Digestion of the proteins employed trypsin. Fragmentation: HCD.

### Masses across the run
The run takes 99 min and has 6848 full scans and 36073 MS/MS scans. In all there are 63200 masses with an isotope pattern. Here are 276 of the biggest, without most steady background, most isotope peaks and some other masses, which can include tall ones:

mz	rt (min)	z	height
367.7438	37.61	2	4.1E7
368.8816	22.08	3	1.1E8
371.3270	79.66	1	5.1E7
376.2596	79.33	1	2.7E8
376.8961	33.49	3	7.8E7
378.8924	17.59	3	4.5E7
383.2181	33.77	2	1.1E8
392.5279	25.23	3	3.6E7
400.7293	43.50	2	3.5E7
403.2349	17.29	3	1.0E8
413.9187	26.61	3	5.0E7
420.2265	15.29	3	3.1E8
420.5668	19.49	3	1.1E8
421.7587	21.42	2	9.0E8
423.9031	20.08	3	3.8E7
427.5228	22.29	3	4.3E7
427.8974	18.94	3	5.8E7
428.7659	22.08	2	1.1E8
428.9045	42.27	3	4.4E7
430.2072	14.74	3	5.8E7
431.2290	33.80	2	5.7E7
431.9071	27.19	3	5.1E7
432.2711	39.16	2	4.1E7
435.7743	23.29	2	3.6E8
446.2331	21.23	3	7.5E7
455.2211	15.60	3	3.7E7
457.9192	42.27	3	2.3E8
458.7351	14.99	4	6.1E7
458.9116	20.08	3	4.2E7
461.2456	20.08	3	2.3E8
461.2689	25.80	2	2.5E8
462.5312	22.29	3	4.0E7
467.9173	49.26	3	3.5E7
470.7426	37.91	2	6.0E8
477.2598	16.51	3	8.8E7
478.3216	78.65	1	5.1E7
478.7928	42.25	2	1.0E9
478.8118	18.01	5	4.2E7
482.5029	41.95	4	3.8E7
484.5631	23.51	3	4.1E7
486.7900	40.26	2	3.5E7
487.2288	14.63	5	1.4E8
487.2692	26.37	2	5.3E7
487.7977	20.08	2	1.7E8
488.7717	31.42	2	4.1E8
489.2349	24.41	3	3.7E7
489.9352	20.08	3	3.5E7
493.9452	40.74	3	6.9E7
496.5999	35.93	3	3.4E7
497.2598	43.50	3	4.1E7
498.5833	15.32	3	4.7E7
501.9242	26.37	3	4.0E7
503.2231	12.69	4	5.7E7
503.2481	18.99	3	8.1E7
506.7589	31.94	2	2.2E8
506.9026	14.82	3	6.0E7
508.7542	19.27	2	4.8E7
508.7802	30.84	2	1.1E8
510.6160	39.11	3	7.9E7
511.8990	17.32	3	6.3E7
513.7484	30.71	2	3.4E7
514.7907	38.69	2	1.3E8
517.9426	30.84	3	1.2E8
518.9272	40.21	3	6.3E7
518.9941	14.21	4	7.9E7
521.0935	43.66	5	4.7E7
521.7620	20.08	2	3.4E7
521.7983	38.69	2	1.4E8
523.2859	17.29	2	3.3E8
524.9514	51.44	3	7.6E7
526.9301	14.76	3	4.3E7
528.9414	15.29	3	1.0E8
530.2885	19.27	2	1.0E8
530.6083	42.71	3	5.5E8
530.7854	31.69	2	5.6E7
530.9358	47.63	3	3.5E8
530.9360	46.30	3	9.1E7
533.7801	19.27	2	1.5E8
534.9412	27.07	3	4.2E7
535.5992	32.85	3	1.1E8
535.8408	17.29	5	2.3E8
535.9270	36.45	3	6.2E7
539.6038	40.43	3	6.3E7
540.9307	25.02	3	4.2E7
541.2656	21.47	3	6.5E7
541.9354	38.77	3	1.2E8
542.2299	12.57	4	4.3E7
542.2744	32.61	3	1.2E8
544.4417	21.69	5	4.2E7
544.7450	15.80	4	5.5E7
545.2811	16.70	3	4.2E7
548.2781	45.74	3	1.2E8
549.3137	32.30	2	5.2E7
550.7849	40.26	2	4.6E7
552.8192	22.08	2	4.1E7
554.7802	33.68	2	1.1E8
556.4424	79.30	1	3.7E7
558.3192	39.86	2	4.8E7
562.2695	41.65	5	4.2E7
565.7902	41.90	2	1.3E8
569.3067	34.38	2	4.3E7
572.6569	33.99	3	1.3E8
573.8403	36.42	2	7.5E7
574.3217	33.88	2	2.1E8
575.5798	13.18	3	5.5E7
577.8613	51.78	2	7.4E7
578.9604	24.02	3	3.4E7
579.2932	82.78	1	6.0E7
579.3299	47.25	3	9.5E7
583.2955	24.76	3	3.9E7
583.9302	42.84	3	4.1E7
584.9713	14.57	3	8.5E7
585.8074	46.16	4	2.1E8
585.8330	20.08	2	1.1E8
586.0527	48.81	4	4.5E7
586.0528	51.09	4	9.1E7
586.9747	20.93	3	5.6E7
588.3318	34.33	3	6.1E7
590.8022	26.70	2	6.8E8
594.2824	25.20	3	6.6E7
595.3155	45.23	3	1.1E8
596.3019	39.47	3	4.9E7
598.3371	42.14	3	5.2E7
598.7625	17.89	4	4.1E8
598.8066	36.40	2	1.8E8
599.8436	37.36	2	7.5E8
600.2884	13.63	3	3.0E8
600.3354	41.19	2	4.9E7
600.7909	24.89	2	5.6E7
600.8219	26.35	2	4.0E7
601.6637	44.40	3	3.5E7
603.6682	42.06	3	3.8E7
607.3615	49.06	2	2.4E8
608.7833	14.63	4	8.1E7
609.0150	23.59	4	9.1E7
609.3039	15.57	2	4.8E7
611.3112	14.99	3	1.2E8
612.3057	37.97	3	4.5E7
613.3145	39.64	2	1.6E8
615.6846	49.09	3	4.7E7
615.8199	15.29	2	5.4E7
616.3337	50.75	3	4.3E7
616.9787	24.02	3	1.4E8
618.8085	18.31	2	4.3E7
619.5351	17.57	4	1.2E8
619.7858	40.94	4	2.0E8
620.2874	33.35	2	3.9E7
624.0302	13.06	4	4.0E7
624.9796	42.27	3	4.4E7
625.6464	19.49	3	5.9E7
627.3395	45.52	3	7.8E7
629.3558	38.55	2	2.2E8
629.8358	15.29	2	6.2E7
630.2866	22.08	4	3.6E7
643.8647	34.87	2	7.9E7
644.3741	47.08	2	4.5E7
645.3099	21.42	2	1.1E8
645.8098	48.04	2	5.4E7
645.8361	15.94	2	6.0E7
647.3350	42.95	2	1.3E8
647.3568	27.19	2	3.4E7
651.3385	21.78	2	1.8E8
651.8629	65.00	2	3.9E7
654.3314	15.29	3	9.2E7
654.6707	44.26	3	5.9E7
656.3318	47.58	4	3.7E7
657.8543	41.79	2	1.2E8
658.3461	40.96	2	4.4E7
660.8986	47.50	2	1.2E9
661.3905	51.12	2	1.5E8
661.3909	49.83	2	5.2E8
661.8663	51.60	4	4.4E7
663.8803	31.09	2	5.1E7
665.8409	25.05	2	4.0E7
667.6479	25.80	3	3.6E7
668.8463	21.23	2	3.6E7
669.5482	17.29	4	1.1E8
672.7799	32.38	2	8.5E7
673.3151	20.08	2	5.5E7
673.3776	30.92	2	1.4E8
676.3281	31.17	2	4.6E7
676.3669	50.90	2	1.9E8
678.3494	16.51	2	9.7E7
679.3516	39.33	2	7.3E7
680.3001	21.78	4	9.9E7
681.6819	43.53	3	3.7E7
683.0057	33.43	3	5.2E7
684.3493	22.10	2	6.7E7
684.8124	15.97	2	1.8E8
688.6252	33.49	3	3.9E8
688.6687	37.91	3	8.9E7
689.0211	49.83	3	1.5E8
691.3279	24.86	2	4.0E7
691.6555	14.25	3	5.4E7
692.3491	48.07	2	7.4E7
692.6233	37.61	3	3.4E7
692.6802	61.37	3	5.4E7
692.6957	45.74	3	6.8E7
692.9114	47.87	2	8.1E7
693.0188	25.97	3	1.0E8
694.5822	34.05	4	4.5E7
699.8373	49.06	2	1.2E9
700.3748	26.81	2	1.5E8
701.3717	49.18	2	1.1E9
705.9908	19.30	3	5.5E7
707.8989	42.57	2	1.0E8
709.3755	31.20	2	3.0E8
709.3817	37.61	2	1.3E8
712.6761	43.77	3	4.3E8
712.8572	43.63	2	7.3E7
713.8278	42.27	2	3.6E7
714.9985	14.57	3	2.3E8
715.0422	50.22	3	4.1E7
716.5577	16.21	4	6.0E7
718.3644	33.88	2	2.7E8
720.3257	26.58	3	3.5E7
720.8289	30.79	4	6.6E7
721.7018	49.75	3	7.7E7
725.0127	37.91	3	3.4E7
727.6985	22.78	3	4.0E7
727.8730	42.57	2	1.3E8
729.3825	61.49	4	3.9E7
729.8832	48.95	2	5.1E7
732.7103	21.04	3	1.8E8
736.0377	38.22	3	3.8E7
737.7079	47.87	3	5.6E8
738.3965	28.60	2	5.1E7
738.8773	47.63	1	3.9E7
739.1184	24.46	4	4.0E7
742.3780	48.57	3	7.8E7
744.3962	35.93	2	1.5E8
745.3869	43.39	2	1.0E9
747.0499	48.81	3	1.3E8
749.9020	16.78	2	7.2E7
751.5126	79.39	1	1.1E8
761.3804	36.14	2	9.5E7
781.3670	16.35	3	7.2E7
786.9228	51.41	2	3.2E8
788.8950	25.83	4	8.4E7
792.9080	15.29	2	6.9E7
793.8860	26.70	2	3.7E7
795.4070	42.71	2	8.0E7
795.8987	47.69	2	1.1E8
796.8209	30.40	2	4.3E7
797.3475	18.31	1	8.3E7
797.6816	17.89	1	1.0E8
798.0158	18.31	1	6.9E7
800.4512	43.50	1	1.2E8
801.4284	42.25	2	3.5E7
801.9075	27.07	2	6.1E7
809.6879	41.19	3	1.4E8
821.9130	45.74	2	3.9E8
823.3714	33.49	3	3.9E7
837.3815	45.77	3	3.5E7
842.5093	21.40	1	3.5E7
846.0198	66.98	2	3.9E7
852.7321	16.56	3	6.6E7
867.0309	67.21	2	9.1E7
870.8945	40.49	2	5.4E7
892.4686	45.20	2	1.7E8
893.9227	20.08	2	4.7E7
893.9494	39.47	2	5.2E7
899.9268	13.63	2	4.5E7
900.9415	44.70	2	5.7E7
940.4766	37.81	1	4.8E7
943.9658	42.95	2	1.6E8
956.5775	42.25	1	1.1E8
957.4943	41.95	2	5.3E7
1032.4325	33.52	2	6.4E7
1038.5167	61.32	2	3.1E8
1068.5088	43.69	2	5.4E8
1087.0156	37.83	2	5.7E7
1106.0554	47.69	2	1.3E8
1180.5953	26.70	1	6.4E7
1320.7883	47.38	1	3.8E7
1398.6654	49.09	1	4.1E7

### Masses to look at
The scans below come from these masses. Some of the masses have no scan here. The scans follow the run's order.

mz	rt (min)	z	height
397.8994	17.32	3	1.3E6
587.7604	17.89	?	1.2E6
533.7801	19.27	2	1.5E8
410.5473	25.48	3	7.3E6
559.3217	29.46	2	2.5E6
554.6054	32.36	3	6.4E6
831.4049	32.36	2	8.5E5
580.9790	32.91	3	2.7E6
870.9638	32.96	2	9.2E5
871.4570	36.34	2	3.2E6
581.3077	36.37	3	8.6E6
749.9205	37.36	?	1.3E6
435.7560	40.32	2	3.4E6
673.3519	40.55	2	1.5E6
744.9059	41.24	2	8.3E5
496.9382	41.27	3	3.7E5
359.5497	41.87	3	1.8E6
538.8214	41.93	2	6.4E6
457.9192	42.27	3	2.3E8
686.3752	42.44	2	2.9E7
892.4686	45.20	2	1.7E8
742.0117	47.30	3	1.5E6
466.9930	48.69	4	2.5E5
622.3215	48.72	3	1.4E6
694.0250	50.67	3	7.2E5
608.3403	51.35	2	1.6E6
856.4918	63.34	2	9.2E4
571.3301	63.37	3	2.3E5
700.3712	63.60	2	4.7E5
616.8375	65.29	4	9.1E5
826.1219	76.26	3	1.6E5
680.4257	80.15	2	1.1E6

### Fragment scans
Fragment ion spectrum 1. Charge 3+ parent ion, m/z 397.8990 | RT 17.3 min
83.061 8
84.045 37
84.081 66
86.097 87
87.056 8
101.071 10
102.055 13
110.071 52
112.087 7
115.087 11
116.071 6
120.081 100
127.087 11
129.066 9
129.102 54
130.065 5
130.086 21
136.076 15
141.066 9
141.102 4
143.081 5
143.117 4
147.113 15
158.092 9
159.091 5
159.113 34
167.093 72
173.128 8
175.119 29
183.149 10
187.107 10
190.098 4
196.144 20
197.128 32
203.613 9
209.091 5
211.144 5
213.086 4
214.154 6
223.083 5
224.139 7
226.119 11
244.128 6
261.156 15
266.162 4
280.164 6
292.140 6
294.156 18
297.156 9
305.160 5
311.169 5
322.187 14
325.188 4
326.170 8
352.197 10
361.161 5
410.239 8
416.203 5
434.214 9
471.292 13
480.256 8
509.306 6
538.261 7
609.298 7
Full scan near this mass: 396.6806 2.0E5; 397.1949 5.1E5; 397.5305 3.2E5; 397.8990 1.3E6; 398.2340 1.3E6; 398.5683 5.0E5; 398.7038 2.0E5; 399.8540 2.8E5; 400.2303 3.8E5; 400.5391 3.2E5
Candidate sequences:
#1 QLSVVH(+57.02)PINK (tentative)
Identified fragments: 84.045: Imm-Q-NH3, 84.081: Imm-K-NH3, 86.097: Imm-L/I, 87.056: Imm-N, 101.071: a1, 110.071: Imm-H, 129.102: y1-H2O, 130.086: y1-NH3, 147.113: y1, 214.154: a2, 224.139: b2-H2O, 244.128: y2-NH3, 261.156: y2, 311.169: b3-H2O, 325.188: internal PIN, 352.197: b6-H2O++, 410.239: b4-H2O, 471.292: y4, 480.256: internal SVVH(+57.02), 509.306: b5-H2O

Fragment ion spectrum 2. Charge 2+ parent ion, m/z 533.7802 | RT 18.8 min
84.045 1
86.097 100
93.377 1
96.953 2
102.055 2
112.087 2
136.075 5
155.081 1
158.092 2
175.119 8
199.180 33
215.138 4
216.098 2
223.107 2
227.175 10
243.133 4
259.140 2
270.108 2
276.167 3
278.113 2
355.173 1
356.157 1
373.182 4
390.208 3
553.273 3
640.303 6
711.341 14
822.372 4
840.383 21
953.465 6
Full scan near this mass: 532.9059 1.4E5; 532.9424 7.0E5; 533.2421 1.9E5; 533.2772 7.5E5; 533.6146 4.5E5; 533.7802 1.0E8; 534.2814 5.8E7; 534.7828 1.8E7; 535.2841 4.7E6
Candidate sequences:
#1 ILEASYNTR (confident)
Identified fragments: 84.045: Imm-E-H2O, 86.097: Imm-L/I, 102.055: Imm-E, 112.087: Imm-R-NH3, 136.075: Imm-Y, 158.092: y1-NH3, 175.119: y1, 199.180: a2, 215.138: internal LE-CO, 216.098: internal NT, 227.175: b2, 243.133: internal LE, 259.140: y2-NH3, 276.167: y2, 278.113: internal YN, 373.182: y3-NH3, 390.208: y3, 553.273: y4, 640.303: y5, 711.341: y6, 822.372: y7-H2O, 840.383: y7, 953.465: y8

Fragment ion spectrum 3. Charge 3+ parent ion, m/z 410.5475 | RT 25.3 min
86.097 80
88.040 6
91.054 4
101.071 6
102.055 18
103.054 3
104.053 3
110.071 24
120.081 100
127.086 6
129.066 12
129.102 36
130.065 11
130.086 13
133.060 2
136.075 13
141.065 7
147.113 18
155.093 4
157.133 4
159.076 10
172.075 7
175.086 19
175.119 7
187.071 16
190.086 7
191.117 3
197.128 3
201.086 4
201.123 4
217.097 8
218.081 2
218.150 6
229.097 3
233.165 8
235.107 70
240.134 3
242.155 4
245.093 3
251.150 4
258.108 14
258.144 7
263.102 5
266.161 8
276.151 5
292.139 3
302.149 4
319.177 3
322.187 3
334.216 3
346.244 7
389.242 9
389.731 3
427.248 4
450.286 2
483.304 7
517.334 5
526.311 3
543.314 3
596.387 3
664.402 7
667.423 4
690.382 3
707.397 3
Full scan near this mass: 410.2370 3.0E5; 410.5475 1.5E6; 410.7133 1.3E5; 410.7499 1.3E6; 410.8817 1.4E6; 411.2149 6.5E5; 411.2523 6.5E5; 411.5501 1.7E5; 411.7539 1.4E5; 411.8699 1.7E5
Candidate sequences: no peptide assigned

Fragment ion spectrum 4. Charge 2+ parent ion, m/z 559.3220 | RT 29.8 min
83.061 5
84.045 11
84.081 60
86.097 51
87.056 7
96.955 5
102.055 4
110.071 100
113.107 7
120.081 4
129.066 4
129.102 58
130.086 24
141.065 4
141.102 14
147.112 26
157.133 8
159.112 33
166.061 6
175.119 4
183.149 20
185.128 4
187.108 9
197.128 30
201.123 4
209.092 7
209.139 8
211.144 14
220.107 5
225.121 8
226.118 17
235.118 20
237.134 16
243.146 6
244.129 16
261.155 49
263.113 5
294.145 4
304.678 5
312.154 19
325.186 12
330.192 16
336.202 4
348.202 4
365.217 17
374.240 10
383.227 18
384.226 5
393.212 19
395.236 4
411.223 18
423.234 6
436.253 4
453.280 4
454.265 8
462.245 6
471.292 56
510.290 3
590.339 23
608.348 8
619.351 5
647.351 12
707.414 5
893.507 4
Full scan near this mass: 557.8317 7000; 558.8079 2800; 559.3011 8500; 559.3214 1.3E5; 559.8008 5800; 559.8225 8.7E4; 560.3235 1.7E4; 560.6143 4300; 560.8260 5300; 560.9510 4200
Candidate sequences:
#1 (-17.03)-QLSVVHPINK (confident)
Identified fragments: 84.045: a1, 84.081: Imm-K-NH3, 86.097: Imm-L/I, 87.056: Imm-N, 110.071: Imm-H, 129.102: y1-H2O, 130.086: y1-NH3, 147.112: y1, 159.112: internal SV-CO, 183.149: internal PI-CO, 187.108: internal SV, 197.128: a2, 201.123: internal LS, 209.139: internal VH-CO, 211.144: internal PI, 225.121: b2, 235.118: internal HP, 237.134: internal VH, 243.146: y2-H2O, 244.129: y2-NH3, 261.155: y2, 294.145: b3-H2O, 304.678: y5++, 312.154: b3, 325.186: internal PIN, 336.202: internal VVH, 348.202: internal HPI, 374.240: y3, 383.227: a4, 393.212: b4-H2O, 395.236: y7-NH3++, 411.223: b4, 423.234: internal SVVH, 453.280: y4-H2O, 454.265: y4-NH3, 462.245: internal HPIN, 471.292: y4, 510.290: b5, 608.348: y5, 619.351: a6, 647.351: b6, 707.414: y6, 893.507: y8

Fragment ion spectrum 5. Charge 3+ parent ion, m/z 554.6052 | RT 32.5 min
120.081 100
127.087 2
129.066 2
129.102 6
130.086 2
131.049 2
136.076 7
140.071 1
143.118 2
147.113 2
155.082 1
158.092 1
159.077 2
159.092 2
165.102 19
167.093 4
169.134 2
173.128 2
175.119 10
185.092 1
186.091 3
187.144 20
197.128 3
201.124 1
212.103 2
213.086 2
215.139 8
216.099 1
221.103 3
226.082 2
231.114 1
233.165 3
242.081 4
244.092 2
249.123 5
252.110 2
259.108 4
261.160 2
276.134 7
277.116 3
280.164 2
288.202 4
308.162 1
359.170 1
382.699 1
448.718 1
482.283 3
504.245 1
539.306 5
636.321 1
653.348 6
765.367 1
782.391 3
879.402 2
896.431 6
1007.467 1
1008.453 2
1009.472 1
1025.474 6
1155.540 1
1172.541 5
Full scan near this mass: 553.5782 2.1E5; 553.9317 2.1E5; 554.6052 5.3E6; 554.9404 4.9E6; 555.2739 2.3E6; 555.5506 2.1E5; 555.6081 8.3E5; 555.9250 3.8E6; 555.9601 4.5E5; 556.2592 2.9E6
Candidate sequences:
#1 FQTLFENENGH(+57.02)IR (fairly confident)
Identified fragments: 120.081: Imm-F, 158.092: y1-NH3, 175.119: y1, 187.144: internal TL-CO, 197.128: internal TL-H2O, 215.139: internal TL, 216.099: internal EN-CO, 226.082: internal EN-H2O, 233.165: internal LF-CO, 244.092: internal EN, 249.123: internal FE-CO, 252.110: internal GH(+57.02), 259.108: b2-NH3, 261.160: internal LF, 276.134: b2, 277.116: internal FE, 288.202: y2, 359.170: b3-H2O, 448.718: y7++, 482.283: y3, 504.245: internal LFEN, 539.306: y4, 636.321: y5-NH3, 653.348: y5, 765.367: y6-NH3, 782.391: y6, 879.402: y7-NH3, 896.431: y7, 1007.467: y8-H2O, 1008.453: y8-NH3, 1025.474: y8, 1172.541: y9

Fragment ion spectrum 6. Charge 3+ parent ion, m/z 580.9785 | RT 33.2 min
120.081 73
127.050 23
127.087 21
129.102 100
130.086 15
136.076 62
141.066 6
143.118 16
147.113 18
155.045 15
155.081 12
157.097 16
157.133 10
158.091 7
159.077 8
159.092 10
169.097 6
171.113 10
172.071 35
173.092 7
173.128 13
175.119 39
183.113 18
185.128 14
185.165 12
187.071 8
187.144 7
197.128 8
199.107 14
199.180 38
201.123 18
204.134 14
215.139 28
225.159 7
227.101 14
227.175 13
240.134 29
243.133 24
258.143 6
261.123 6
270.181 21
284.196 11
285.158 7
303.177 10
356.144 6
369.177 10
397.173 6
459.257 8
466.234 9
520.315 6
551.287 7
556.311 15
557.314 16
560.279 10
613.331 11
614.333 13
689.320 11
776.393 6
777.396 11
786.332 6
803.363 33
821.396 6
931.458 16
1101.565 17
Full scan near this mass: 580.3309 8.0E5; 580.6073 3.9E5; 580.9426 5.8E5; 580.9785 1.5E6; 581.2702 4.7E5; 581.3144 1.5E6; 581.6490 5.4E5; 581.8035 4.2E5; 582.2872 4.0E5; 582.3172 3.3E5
Candidate sequences:
#1 GNLELLGLKNEQQER (confident)
Identified fragments: 155.045: b2-NH3, 158.091: y1-NH3, 172.071: b2, 175.119: y1, 284.196: internal LLG, 285.158: b3, 397.173: b4-NH3, 466.234: y7++, 551.287: y9++, 560.279: y4, 689.320: y5, 786.332: y6-NH3, 803.363: y6, 931.458: y7, 1101.565: y9

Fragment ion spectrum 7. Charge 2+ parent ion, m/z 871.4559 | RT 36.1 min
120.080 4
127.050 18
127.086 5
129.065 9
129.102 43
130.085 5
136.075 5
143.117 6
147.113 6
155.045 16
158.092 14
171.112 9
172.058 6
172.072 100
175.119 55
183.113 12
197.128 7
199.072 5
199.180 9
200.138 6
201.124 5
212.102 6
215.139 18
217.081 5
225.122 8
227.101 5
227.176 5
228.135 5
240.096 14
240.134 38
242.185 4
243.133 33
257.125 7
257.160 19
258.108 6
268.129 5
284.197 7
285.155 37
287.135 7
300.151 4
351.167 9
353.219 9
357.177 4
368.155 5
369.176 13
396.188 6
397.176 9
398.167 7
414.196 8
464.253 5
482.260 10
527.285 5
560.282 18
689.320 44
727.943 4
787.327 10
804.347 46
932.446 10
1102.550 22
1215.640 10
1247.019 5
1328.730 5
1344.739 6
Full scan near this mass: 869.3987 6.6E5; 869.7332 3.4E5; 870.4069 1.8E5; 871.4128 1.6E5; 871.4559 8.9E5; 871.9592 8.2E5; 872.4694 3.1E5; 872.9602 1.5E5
Relative to scan 6, this peptide measures about 0.98 Da heavier. Recurring here: that scan's b2, b3, y1, y4 and y5. Moved by the same mass: that scan's y6 to 804.347, y7 to 932.446, y9 to 1102.550.
Candidate sequences:
#1 GNLELLGLKN(+0.98)EQQER (confident)
Identified fragments: 143.117: internal LG-CO, 155.045: b2-NH3, 158.092: y1-NH3, 171.112: internal LG, 172.072: b2, 175.119: y1, 199.180: internal LL-CO, 200.138: internal NL-CO, 215.139: internal LE-CO, 225.122: internal LE-H2O, 227.176: internal LL, 228.135: internal NL, 240.096: internal EQ-H2O, 242.185: internal LK, 243.133: internal LE, 257.125: internal QQ, 257.160: a3, 258.108: internal EQ, 268.129: b3-NH3, 284.197: internal LLG, 285.155: b3, 287.135: y2-NH3, 357.177: internal NLE, 396.188: b4-H2O, 397.176: b4-NH3, 414.196: b4, 527.285: b5, 560.282: y4, 689.320: y5, 787.327: y6-NH3, 804.347: y6, 932.446: y7, 1102.550: y9, 1215.640: y10, 1328.730: y11

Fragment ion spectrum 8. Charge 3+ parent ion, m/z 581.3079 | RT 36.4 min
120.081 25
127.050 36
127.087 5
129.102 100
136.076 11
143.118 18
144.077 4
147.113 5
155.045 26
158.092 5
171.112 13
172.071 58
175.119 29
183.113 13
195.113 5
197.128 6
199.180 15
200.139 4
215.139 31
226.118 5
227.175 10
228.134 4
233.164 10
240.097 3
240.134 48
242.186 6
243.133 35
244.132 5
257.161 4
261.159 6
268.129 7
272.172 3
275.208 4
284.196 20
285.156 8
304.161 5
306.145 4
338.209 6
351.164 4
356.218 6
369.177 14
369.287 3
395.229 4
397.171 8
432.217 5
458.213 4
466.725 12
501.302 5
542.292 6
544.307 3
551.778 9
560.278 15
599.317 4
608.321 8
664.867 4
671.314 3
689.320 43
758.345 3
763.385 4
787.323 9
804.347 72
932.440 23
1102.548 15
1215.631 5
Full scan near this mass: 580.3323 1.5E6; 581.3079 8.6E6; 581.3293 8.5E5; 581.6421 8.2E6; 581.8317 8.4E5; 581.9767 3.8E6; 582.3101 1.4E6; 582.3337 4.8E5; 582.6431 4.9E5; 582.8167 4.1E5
Same neutral mass as scan 7, in a different charge state and at about the same time. Recurring here: scan 7's b3, y1, y4, y5, y6, y7, y9 and y10.
Candidate sequences:
#1 GNLELLGLKN(+0.98)EQQER (confident)
Identified fragments: 143.118: internal LG-CO, 144.077: a2, 155.045: b2-NH3, 158.092: y1-NH3, 171.112: internal LG, 172.071: b2, 175.119: y1, 199.180: internal LL-CO, 200.139: internal NL-CO, 215.139: internal LE-CO, 227.175: internal LL, 228.134: internal NL, 242.186: internal LK, 243.133: internal LE, 257.161: a3, 268.129: b3-NH3, 284.196: internal LLG, 285.156: b3, 304.161: y2, 338.209: internal LEL-H2O, 356.218: internal LEL, 397.171: b4-NH3, 432.217: y3, 458.213: y7-NH3++, 466.725: y7++, 551.778: y9++, 560.278: y4, 599.317: y10-H2O++, 608.321: y10++, 664.867: y11++, 671.314: y5-H2O, 689.320: y5, 787.323: y6-NH3, 804.347: y6, 932.440: y7, 1102.548: y9, 1215.631: y10

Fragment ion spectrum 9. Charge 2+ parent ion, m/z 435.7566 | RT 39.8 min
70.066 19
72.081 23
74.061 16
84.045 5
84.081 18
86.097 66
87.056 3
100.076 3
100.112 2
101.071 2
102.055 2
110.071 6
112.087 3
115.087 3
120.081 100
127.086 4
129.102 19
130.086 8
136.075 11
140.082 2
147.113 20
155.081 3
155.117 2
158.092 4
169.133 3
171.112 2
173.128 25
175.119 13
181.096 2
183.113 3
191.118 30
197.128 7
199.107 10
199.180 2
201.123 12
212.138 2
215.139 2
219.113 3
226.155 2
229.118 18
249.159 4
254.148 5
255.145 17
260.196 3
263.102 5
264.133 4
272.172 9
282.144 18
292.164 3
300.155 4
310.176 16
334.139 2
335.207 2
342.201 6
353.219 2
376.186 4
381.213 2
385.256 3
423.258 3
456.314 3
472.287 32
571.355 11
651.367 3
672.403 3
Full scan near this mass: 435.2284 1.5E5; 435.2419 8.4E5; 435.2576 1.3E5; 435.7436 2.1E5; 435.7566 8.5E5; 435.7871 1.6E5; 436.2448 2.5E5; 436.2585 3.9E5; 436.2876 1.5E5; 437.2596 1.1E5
Candidate sequences:
#1 PTSLSLPR (leaning)
Identified fragments: 70.066: Imm-P, 74.061: Imm-T, 86.097: Imm-L/I, 112.087: Imm-R-NH3, 158.092: y1-NH3, 171.112: a2, 175.119: y1, 181.096: b2-H2O, 199.107: b2, 255.145: y2-NH3, 272.172: y2, 381.213: b4-H2O, 385.256: y3, 472.287: y4, 672.403: y6

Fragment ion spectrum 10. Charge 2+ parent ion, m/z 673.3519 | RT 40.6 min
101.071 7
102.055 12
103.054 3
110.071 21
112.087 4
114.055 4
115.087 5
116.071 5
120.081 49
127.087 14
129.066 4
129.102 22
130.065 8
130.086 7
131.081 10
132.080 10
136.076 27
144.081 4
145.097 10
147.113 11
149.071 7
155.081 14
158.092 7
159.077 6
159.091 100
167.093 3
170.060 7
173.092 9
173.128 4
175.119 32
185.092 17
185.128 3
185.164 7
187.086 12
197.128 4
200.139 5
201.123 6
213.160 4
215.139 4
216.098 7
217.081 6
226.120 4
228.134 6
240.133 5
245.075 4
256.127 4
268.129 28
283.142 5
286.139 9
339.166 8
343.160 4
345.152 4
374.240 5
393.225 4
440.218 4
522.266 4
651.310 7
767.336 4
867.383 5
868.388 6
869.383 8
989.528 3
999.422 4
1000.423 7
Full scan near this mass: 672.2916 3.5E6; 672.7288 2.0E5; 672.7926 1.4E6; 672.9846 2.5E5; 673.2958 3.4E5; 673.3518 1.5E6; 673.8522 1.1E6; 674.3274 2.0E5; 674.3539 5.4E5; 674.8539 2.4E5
Candidate sequences:
#1 (+42.01)-AATATATNLDNLK (confident)
Identified fragments: 114.055: b1, 129.102: y1-H2O, 130.086: y1-NH3, 147.113: y1, 185.092: b2, 268.129: b3-H2O, 286.139: b3, 339.166: b4-H2O, 374.240: y3, 440.218: b5-H2O, 522.266: y10-NH3++, 989.528: y9
Probable second peptide in the scan: SAWMTDEEFAR (2+, m/z 671.79): 159.077: b2, 175.119: y1, 345.152: b3, 393.225: y3, 651.310: y5, 867.383: y7

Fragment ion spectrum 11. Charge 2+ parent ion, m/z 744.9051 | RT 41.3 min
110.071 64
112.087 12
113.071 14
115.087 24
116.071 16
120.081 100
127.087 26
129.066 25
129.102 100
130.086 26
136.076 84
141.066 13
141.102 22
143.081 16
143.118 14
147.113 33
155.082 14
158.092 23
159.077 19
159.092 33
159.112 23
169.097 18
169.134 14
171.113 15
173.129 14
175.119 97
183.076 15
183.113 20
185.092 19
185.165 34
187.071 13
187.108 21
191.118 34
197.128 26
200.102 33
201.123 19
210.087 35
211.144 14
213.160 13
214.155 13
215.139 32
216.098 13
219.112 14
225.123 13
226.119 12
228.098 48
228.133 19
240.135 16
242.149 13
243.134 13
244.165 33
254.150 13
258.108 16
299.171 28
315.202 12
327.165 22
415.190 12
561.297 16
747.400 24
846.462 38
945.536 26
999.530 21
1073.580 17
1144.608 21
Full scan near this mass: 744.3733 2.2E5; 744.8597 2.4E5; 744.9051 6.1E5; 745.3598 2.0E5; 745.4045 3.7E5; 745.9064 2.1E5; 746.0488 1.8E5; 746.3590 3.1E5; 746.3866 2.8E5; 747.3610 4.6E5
Candidate sequences:
#1 ASSVAQVVTTLQER (fairly confident)
Identified fragments: 112.087: Imm-R-NH3, 141.066: b2-H2O, 158.092: y1-NH3, 159.077: b2, 175.119: y1, 228.098: b3-H2O, 299.171: internal VAQ, 327.165: b4-H2O, 415.190: y3-NH3, 747.400: y6, 846.462: y7, 945.536: y8

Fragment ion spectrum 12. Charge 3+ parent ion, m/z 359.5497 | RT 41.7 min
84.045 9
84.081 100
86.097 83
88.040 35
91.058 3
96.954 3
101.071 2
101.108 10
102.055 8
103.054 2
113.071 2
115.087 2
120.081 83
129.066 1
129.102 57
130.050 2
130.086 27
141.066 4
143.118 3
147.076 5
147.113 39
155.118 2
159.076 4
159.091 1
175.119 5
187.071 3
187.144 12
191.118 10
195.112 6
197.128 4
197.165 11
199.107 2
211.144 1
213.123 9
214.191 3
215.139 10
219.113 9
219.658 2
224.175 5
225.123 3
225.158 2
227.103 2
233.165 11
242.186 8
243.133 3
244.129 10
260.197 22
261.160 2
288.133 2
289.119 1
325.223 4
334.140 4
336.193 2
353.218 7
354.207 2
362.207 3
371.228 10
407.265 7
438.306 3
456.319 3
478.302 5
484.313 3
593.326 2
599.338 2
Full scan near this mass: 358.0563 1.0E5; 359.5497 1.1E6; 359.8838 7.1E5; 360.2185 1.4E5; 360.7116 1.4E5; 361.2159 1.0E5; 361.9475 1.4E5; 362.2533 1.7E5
Candidate sequences:
#1 KIELDAFLK (confident)
Identified fragments: 84.045: Imm-E-H2O, 84.081: Imm-K-NH3, 86.097: Imm-L/I, 88.040: Imm-D, 101.108: a1, 102.055: Imm-E, 120.081: Imm-F, 129.102: y1-H2O, 130.086: y1-NH3, 147.113: y1, 159.076: internal DA-CO, 187.071: internal DA, 191.118: internal AF-CO, 214.191: a2, 215.139: internal IE-CO, 219.113: internal AF, 224.175: b2-H2O, 225.123: internal IE-H2O, 225.158: b2-NH3, 233.165: internal FL-CO, 242.186: b2, 243.133: internal IE, 260.197: y2, 261.160: internal FL, 334.140: internal DAF, 353.218: b3-H2O, 371.228: b3, 407.265: y3, 456.319: a4, 478.302: y4, 484.313: b4, 593.326: y5, 599.338: b5

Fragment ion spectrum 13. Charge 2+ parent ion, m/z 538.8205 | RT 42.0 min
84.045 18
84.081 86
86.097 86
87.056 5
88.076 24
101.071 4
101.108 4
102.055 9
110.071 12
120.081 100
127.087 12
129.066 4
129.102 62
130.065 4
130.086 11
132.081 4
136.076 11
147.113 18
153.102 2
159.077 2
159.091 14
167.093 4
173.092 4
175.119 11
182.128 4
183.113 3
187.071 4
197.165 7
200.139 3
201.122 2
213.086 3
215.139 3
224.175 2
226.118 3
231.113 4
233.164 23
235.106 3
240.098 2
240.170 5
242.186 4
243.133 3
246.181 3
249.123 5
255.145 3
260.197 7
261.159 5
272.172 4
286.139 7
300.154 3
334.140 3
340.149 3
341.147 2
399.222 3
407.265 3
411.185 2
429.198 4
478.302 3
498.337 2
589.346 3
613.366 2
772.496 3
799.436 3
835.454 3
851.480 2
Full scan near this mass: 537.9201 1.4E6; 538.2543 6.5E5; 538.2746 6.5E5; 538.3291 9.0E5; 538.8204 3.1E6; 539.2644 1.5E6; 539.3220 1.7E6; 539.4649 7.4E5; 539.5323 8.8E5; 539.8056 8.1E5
The same neutral mass as scan 12, at another charge and at about the same time. Recurring here: that scan's b2, y1, y2, y3 and y4.
Candidate sequences:
#1 KIELDAFLK (confident)
Identified fragments: 84.045: Imm-E-H2O, 84.081: Imm-K-NH3, 86.097: Imm-L/I, 101.108: a1, 102.055: Imm-E, 120.081: Imm-F, 129.102: y1-H2O, 130.086: y1-NH3, 147.113: y1, 224.175: b2-H2O, 242.186: b2, 260.197: y2, 300.154: internal LDA, 334.140: internal DAF, 407.265: y3, 429.198: internal ELDA, 478.302: y4, 799.436: b7-H2O, 835.454: y7

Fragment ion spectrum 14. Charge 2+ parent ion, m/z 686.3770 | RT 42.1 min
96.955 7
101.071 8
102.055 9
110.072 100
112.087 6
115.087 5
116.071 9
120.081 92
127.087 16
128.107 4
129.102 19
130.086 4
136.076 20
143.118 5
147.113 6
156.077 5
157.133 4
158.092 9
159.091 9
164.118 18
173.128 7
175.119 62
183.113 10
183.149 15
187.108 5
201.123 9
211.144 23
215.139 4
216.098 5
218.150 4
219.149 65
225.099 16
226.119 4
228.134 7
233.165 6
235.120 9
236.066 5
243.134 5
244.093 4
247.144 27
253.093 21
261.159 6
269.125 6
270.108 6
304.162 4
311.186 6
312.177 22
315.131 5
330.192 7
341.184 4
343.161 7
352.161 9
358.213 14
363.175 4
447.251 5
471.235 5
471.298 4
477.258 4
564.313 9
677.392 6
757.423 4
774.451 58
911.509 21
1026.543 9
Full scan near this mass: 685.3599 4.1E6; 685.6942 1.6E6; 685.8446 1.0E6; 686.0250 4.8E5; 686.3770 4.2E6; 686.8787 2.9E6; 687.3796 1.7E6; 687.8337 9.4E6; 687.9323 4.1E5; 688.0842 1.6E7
Candidate sequences:
#1 VFVDHPLFLER (confident)
Identified fragments: 102.055: Imm-E, 110.072: Imm-H, 112.087: Imm-R-NH3, 120.081: Imm-F, 158.092: y1-NH3, 175.119: y1, 183.149: internal PL-CO, 211.144: internal PL, 215.139: internal LE-CO, 219.149: a2, 225.099: internal DH-CO, 233.165: internal LF-CO, 235.120: internal HP, 243.134: internal LE, 247.144: b2, 253.093: internal DH, 261.159: internal LF, 304.162: y2, 352.161: internal VDH, 358.213: internal PLF, 447.251: y7-H2O++, 471.298: internal PLFL, 564.313: y4, 677.392: y5, 757.423: y6-NH3, 774.451: y6, 911.509: y7, 1026.543: y8

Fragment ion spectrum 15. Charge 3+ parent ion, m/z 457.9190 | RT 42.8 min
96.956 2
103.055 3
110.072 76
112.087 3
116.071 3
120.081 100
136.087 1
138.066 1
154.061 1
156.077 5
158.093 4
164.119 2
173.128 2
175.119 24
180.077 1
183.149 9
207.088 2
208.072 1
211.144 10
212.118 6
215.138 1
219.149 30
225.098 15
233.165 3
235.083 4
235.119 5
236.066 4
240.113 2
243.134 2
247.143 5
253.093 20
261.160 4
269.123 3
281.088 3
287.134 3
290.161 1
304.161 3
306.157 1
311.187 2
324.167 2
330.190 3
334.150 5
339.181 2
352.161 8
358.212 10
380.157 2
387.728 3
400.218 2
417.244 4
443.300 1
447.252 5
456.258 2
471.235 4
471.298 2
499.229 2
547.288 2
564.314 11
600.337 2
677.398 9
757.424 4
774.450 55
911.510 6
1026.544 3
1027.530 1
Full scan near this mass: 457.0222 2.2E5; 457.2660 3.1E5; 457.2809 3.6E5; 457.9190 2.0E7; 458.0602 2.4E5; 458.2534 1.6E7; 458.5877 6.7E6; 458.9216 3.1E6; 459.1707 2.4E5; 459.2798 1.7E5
Same neutral mass as scan 14, at another charge. The peaks in common include that scan's b2, y1, y2, y4, y5, y6, y7 and y8.
Candidate sequences:
#1 VFVDHPLFLER (confident)
Identified fragments: 110.072: Imm-H, 112.087: Imm-R-NH3, 120.081: Imm-F, 158.093: y1-NH3, 175.119: y1, 183.149: internal PL-CO, 211.144: internal PL, 215.138: internal LE-CO, 219.149: a2, 225.098: internal DH-CO, 233.165: internal LF-CO, 235.119: internal HP, 243.134: internal LE, 247.143: b2, 253.093: internal DH, 261.160: internal LF, 287.134: y2-NH3, 304.161: y2, 352.161: internal VDH, 358.212: internal PLF, 387.728: y6++, 400.218: y3-NH3, 417.244: y3, 447.252: y7-H2O++, 456.258: y7++, 471.298: internal PLFL, 499.229: internal FVDH, 547.288: y4-NH3, 564.314: y4, 600.337: internal PLFLE, 677.398: y5, 757.424: y6-NH3, 774.450: y6, 911.510: y7, 1026.544: y8

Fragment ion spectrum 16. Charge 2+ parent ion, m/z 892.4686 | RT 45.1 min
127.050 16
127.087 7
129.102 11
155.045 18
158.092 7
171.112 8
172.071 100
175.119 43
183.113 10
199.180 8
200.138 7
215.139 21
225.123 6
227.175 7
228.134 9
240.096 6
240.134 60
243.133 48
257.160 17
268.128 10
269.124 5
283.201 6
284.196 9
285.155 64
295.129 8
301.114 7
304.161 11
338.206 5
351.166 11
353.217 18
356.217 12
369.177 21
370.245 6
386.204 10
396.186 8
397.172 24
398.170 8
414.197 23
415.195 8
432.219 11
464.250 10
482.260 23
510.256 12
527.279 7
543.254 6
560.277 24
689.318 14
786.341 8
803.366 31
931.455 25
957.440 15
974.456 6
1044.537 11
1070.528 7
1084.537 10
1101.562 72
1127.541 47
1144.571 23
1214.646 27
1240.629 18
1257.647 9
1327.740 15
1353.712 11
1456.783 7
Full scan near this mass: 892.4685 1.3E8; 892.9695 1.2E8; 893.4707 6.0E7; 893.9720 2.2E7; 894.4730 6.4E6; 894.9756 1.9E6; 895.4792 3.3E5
Candidate sequences:
#1 GNLELLGLK(+43.01)NEQQER (tentative)
Identified fragments: 155.045: b2-NH3, 158.092: y1-NH3, 171.112: internal LG, 172.071: b2, 175.119: y1, 199.180: internal LL-CO, 200.138: internal NL-CO, 215.139: internal LE-CO, 225.123: internal LE-H2O, 227.175: internal LL, 228.134: internal NL, 243.133: internal LE, 257.160: a3, 268.128: b3-NH3, 284.196: internal LLG, 285.155: b3, 304.161: y2, 338.206: internal LEL-H2O, 356.217: internal LEL, 386.204: a4, 396.186: b4-H2O, 397.172: b4-NH3, 414.197: b4, 415.195: y3-NH3, 432.219: y3, 510.256: b5-NH3, 527.279: b5, 543.254: y4-NH3, 560.277: y4, 689.318: y5, 786.341: y6-NH3, 803.366: y6, 957.440: y7-NH3, 974.456: y7, 1070.528: y8-NH3, 1127.541: y9-NH3, 1144.571: y9, 1240.629: y10-NH3, 1257.647: y10, 1353.712: y11-NH3

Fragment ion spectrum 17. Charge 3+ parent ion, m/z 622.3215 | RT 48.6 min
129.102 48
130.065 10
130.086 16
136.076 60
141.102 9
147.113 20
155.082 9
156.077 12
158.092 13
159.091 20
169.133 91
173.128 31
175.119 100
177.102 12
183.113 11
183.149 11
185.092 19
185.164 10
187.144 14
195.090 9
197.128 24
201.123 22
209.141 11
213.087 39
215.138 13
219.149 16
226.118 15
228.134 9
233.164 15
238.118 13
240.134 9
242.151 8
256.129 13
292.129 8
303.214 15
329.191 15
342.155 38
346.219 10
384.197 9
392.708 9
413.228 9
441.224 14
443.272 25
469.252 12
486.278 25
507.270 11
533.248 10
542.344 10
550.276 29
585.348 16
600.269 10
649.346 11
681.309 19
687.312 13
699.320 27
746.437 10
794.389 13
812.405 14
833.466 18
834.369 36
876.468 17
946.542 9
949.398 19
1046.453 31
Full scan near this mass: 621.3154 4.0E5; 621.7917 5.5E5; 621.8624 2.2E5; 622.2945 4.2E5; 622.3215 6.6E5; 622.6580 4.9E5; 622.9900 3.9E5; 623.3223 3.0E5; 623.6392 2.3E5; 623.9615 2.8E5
Candidate sequences:
#1 FGHVGNSILSGFVGM(+15.99)K(+43.01)R (fairly confident)
Identified fragments: 158.092: y1-NH3, 175.119: y1, 177.102: a2, 292.129: internal SGF, 329.191: y2-NH3, 342.155: b3, 346.219: y2, 413.228: a4, 441.224: b4, 486.278: y4-CH4SO, 533.248: y4-NH3, 550.276: y4, 585.348: y5-CH4SO, 649.346: y5, 681.309: b7-H2O, 699.320: b7, 794.389: b8-H2O, 812.405: b8, 876.468: y8-CH4SO

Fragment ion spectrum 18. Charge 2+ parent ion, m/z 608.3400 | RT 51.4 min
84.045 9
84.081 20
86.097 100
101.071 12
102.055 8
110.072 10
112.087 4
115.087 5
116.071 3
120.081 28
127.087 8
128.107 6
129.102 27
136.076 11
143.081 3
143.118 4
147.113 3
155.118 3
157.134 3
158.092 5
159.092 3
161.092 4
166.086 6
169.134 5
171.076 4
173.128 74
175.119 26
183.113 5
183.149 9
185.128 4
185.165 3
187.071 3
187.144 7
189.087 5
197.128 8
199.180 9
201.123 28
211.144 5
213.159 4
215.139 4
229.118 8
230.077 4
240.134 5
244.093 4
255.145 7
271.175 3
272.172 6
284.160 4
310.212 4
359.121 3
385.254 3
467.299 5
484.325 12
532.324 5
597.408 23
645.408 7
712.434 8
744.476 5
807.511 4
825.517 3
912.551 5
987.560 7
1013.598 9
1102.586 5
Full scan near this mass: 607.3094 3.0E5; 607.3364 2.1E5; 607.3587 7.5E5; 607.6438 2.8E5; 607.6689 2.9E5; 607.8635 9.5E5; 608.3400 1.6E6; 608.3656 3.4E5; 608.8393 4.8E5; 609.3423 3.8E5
Candidate sequences:
#1 IDGGEVLFLPR (confident)
Identified fragments: 84.045: Imm-E-H2O, 86.097: Imm-L/I, 102.055: Imm-E, 112.087: Imm-R-NH3, 120.081: Imm-F, 158.092: y1-NH3, 175.119: y1, 201.123: a2, 229.118: b2, 230.077: internal DGG, 244.093: internal GGE, 255.145: y2-NH3, 272.172: y2, 359.121: internal DGGE, 385.254: y3, 532.324: y4, 645.408: y5, 744.476: y6, 987.560: y9, 1102.586: y10
Probable second peptide in the scan: TVTSLDLPVLR (2+, m/z 607.36): 484.325: y4, 597.408: y5, 712.434: y6, 825.517: y7, 912.551: y8, 1013.598: y9

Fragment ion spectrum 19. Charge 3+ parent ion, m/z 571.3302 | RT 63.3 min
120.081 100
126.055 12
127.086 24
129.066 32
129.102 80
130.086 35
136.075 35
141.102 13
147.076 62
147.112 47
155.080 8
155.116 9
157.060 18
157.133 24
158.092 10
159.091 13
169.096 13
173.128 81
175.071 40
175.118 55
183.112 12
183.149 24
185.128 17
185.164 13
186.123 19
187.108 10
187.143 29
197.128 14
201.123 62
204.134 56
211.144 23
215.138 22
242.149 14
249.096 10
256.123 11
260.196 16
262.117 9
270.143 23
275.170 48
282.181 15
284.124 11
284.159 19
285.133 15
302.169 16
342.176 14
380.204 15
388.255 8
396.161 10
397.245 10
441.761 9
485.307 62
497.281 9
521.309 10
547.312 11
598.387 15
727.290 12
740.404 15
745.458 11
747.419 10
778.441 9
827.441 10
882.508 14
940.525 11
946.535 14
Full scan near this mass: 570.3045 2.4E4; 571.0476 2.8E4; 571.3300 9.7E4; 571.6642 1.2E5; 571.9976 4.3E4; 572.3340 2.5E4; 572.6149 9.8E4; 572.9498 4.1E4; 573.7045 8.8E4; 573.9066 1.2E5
Candidate sequences:
#1 SSLSLTLQHFLPLAGK (confident)
Identified fragments: 120.081: Imm-F, 129.102: y1-H2O, 130.086: y1-NH3, 147.076: a2, 147.112: y1, 157.060: b2-H2O, 175.071: b2, 186.123: y2-H2O, 187.108: y2-NH3, 204.134: y2, 242.149: internal LAG, 270.143: b3-H2O, 275.170: y3, 282.181: internal PLA, 284.159: internal SLT-H2O, 302.169: internal SLT, 388.255: y4, 441.761: y8++, 485.307: y5, 497.281: y9-NH3++, 598.387: y6, 745.458: y7, 882.508: y8

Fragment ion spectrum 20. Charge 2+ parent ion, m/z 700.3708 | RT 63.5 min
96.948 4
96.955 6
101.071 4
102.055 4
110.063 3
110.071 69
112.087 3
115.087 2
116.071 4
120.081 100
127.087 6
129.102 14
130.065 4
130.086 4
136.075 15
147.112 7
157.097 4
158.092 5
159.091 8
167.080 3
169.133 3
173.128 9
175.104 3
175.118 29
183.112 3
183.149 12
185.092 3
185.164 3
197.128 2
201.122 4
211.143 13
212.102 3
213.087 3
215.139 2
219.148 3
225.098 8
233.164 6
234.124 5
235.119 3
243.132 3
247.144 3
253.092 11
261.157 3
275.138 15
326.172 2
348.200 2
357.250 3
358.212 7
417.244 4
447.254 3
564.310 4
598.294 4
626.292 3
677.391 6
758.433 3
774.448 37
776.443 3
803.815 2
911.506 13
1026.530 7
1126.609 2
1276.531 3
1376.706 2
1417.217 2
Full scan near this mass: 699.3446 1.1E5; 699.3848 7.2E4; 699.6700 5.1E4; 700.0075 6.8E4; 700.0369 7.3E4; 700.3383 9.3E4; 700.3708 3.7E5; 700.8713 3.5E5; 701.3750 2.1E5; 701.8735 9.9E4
Compared with scan 14, this peptide measures about 27.99 Da heavier. The peaks in common include scan 14's y1, y4, y5, y6, y7 and y8. Moved by the same mass: scan 14's b2 to 275.138.
Candidate sequences:
#1 (+27.99)-VFVDHPLFLER (fairly confident)
Identified fragments: 102.055: Imm-E, 110.071: Imm-H, 112.087: Imm-R-NH3, 120.081: Imm-F, 158.092: y1-NH3, 175.118: y1, 183.149: internal PL-CO, 211.143: internal PL, 215.139: internal LE-CO, 225.098: internal DH-CO, 233.164: internal LF-CO, 235.119: internal HP, 243.132: internal LE, 247.144: a2, 253.092: internal DH, 261.157: internal LF, 275.138: b2, 348.200: internal HPL, 358.212: internal PLF, 417.244: y3, 447.254: y7-H2O++, 564.310: y4, 598.294: a5, 626.292: b5, 677.391: y5, 774.448: y6, 911.506: y7, 1026.530: y8

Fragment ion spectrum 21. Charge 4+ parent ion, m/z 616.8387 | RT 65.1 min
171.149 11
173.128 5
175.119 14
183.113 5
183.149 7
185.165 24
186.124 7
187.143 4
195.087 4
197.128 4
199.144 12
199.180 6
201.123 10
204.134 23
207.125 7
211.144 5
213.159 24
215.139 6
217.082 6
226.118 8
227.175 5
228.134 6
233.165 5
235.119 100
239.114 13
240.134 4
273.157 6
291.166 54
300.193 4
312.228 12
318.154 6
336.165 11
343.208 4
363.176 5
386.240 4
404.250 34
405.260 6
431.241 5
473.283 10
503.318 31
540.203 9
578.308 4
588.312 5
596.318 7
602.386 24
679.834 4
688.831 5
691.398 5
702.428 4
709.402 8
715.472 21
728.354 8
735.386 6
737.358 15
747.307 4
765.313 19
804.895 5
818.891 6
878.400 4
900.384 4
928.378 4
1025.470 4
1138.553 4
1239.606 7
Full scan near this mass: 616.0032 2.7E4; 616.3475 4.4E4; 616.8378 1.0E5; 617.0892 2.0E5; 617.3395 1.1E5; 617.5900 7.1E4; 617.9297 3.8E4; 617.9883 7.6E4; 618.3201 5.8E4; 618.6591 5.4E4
Candidate sequences:
#1 PHTIFLPQHTDADYILVVLSGK (confident)
Identified fragments: 171.149: internal VV-CO, 173.128: internal LS-CO, 183.113: internal LS-H2O, 183.149: internal LP-CO, 185.165: internal LV-CO, 186.124: y2-H2O, 187.143: internal TI-CO, 197.128: internal TI-H2O, 199.144: internal VV, 199.180: internal IL-CO, 201.123: internal LS, 204.134: y2, 207.125: a2, 211.144: internal LP, 213.159: internal LV, 215.139: internal TI, 217.082: internal TD, 226.118: internal PQ, 227.175: internal IL, 235.119: b2, 239.114: internal HT, 273.157: y3-H2O, 291.166: y3, 300.193: internal VLS, 312.228: internal LVV, 318.154: b3-H2O, 336.165: b3, 363.176: internal PQH, 386.240: y4-H2O, 404.250: y4, 431.241: b4-H2O, 503.318: y5, 578.308: b5-H2O, 596.318: b5, 602.386: y6, 691.398: b6-H2O, 709.402: b6, 715.472: y7, 728.354: b13-H2O++, 737.358: b13++, 818.891: b14++

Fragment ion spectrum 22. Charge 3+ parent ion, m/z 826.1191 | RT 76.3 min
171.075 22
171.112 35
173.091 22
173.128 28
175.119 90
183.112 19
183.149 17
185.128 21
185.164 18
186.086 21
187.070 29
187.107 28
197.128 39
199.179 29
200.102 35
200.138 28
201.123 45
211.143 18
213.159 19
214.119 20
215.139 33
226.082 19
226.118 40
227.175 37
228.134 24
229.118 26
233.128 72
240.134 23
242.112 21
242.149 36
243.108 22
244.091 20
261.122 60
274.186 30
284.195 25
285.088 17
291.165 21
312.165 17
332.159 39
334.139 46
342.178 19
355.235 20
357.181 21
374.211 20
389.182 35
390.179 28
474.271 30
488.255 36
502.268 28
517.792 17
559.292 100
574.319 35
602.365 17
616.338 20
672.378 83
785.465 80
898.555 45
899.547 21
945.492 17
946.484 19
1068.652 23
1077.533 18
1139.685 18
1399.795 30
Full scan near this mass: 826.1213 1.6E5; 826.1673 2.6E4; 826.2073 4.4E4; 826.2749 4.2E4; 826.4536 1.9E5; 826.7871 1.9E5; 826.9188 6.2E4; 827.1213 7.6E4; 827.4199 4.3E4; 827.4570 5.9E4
Candidate sequences:
#1 DAFFNQVAALPYAGLLLLANAQR (confident)
Identified fragments: 175.119: y1, 187.070: b2, 242.149: internal VAA, 284.195: internal GLL, 332.159: internal PYA, 334.139: b3, 342.178: internal NQV, 355.235: internal VAAL, 374.211: y3, 389.182: internal PYAG, 390.179: internal FNQ, 488.255: y4, 502.268: internal PYAGL, 559.292: y5, 672.378: y6, 785.465: y7, 1068.652: y10, 1077.533: b10, 1139.685: y11, 1399.795: y13

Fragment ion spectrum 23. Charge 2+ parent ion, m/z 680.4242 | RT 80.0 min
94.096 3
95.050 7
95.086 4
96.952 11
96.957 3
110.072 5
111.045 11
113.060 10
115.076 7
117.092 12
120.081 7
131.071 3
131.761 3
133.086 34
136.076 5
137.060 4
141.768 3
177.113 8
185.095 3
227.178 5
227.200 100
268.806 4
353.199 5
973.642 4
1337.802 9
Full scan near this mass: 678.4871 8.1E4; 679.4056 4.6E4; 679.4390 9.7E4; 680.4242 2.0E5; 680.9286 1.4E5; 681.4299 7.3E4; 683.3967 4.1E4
Candidate sequences: no reliable match

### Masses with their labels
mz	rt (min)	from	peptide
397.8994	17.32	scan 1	QLSVVH(+57.02)PINK (only a guess)
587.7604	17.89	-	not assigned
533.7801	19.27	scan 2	ILEASYNTR
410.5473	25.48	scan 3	not assigned
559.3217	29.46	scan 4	(-17.03)-QLSVVHPINK
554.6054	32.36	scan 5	FQTLFENENGH(+57.02)IR
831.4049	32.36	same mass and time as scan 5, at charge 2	FQTLFENENGH(+57.02)IR
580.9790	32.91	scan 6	GNLELLGLKNEQQER
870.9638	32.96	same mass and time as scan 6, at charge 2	GNLELLGLKNEQQER
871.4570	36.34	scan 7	GNLELLGLKN(+0.98)EQQER
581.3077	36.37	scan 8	GNLELLGLKN(+0.98)EQQER
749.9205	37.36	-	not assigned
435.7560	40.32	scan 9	PTSLSLPR (uncertain)
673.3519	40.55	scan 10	(+42.01)-AATATATNLDNLK
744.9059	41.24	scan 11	ASSVAQVVTTLQER
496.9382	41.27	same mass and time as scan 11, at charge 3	ASSVAQVVTTLQER
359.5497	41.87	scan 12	KIELDAFLK
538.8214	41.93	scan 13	KIELDAFLK
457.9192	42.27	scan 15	VFVDHPLFLER
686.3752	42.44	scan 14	VFVDHPLFLER
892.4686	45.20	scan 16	GNLELLGLK(+43.01)NEQQER (only a guess)
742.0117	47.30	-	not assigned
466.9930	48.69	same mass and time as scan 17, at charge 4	FGHVGNSILSGFVGM(+15.99)K(+43.01)R
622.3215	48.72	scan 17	FGHVGNSILSGFVGM(+15.99)K(+43.01)R
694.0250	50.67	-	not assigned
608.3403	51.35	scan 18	IDGGEVLFLPR
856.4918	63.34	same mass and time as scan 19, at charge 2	SSLSLTLQHFLPLAGK
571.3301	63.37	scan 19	SSLSLTLQHFLPLAGK
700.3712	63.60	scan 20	(+27.99)-VFVDHPLFLER
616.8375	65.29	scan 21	PHTIFLPQHTDADYILVVLSGK
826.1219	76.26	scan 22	DAFFNQVAALPYAGLLLLANAQR
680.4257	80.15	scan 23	not assigned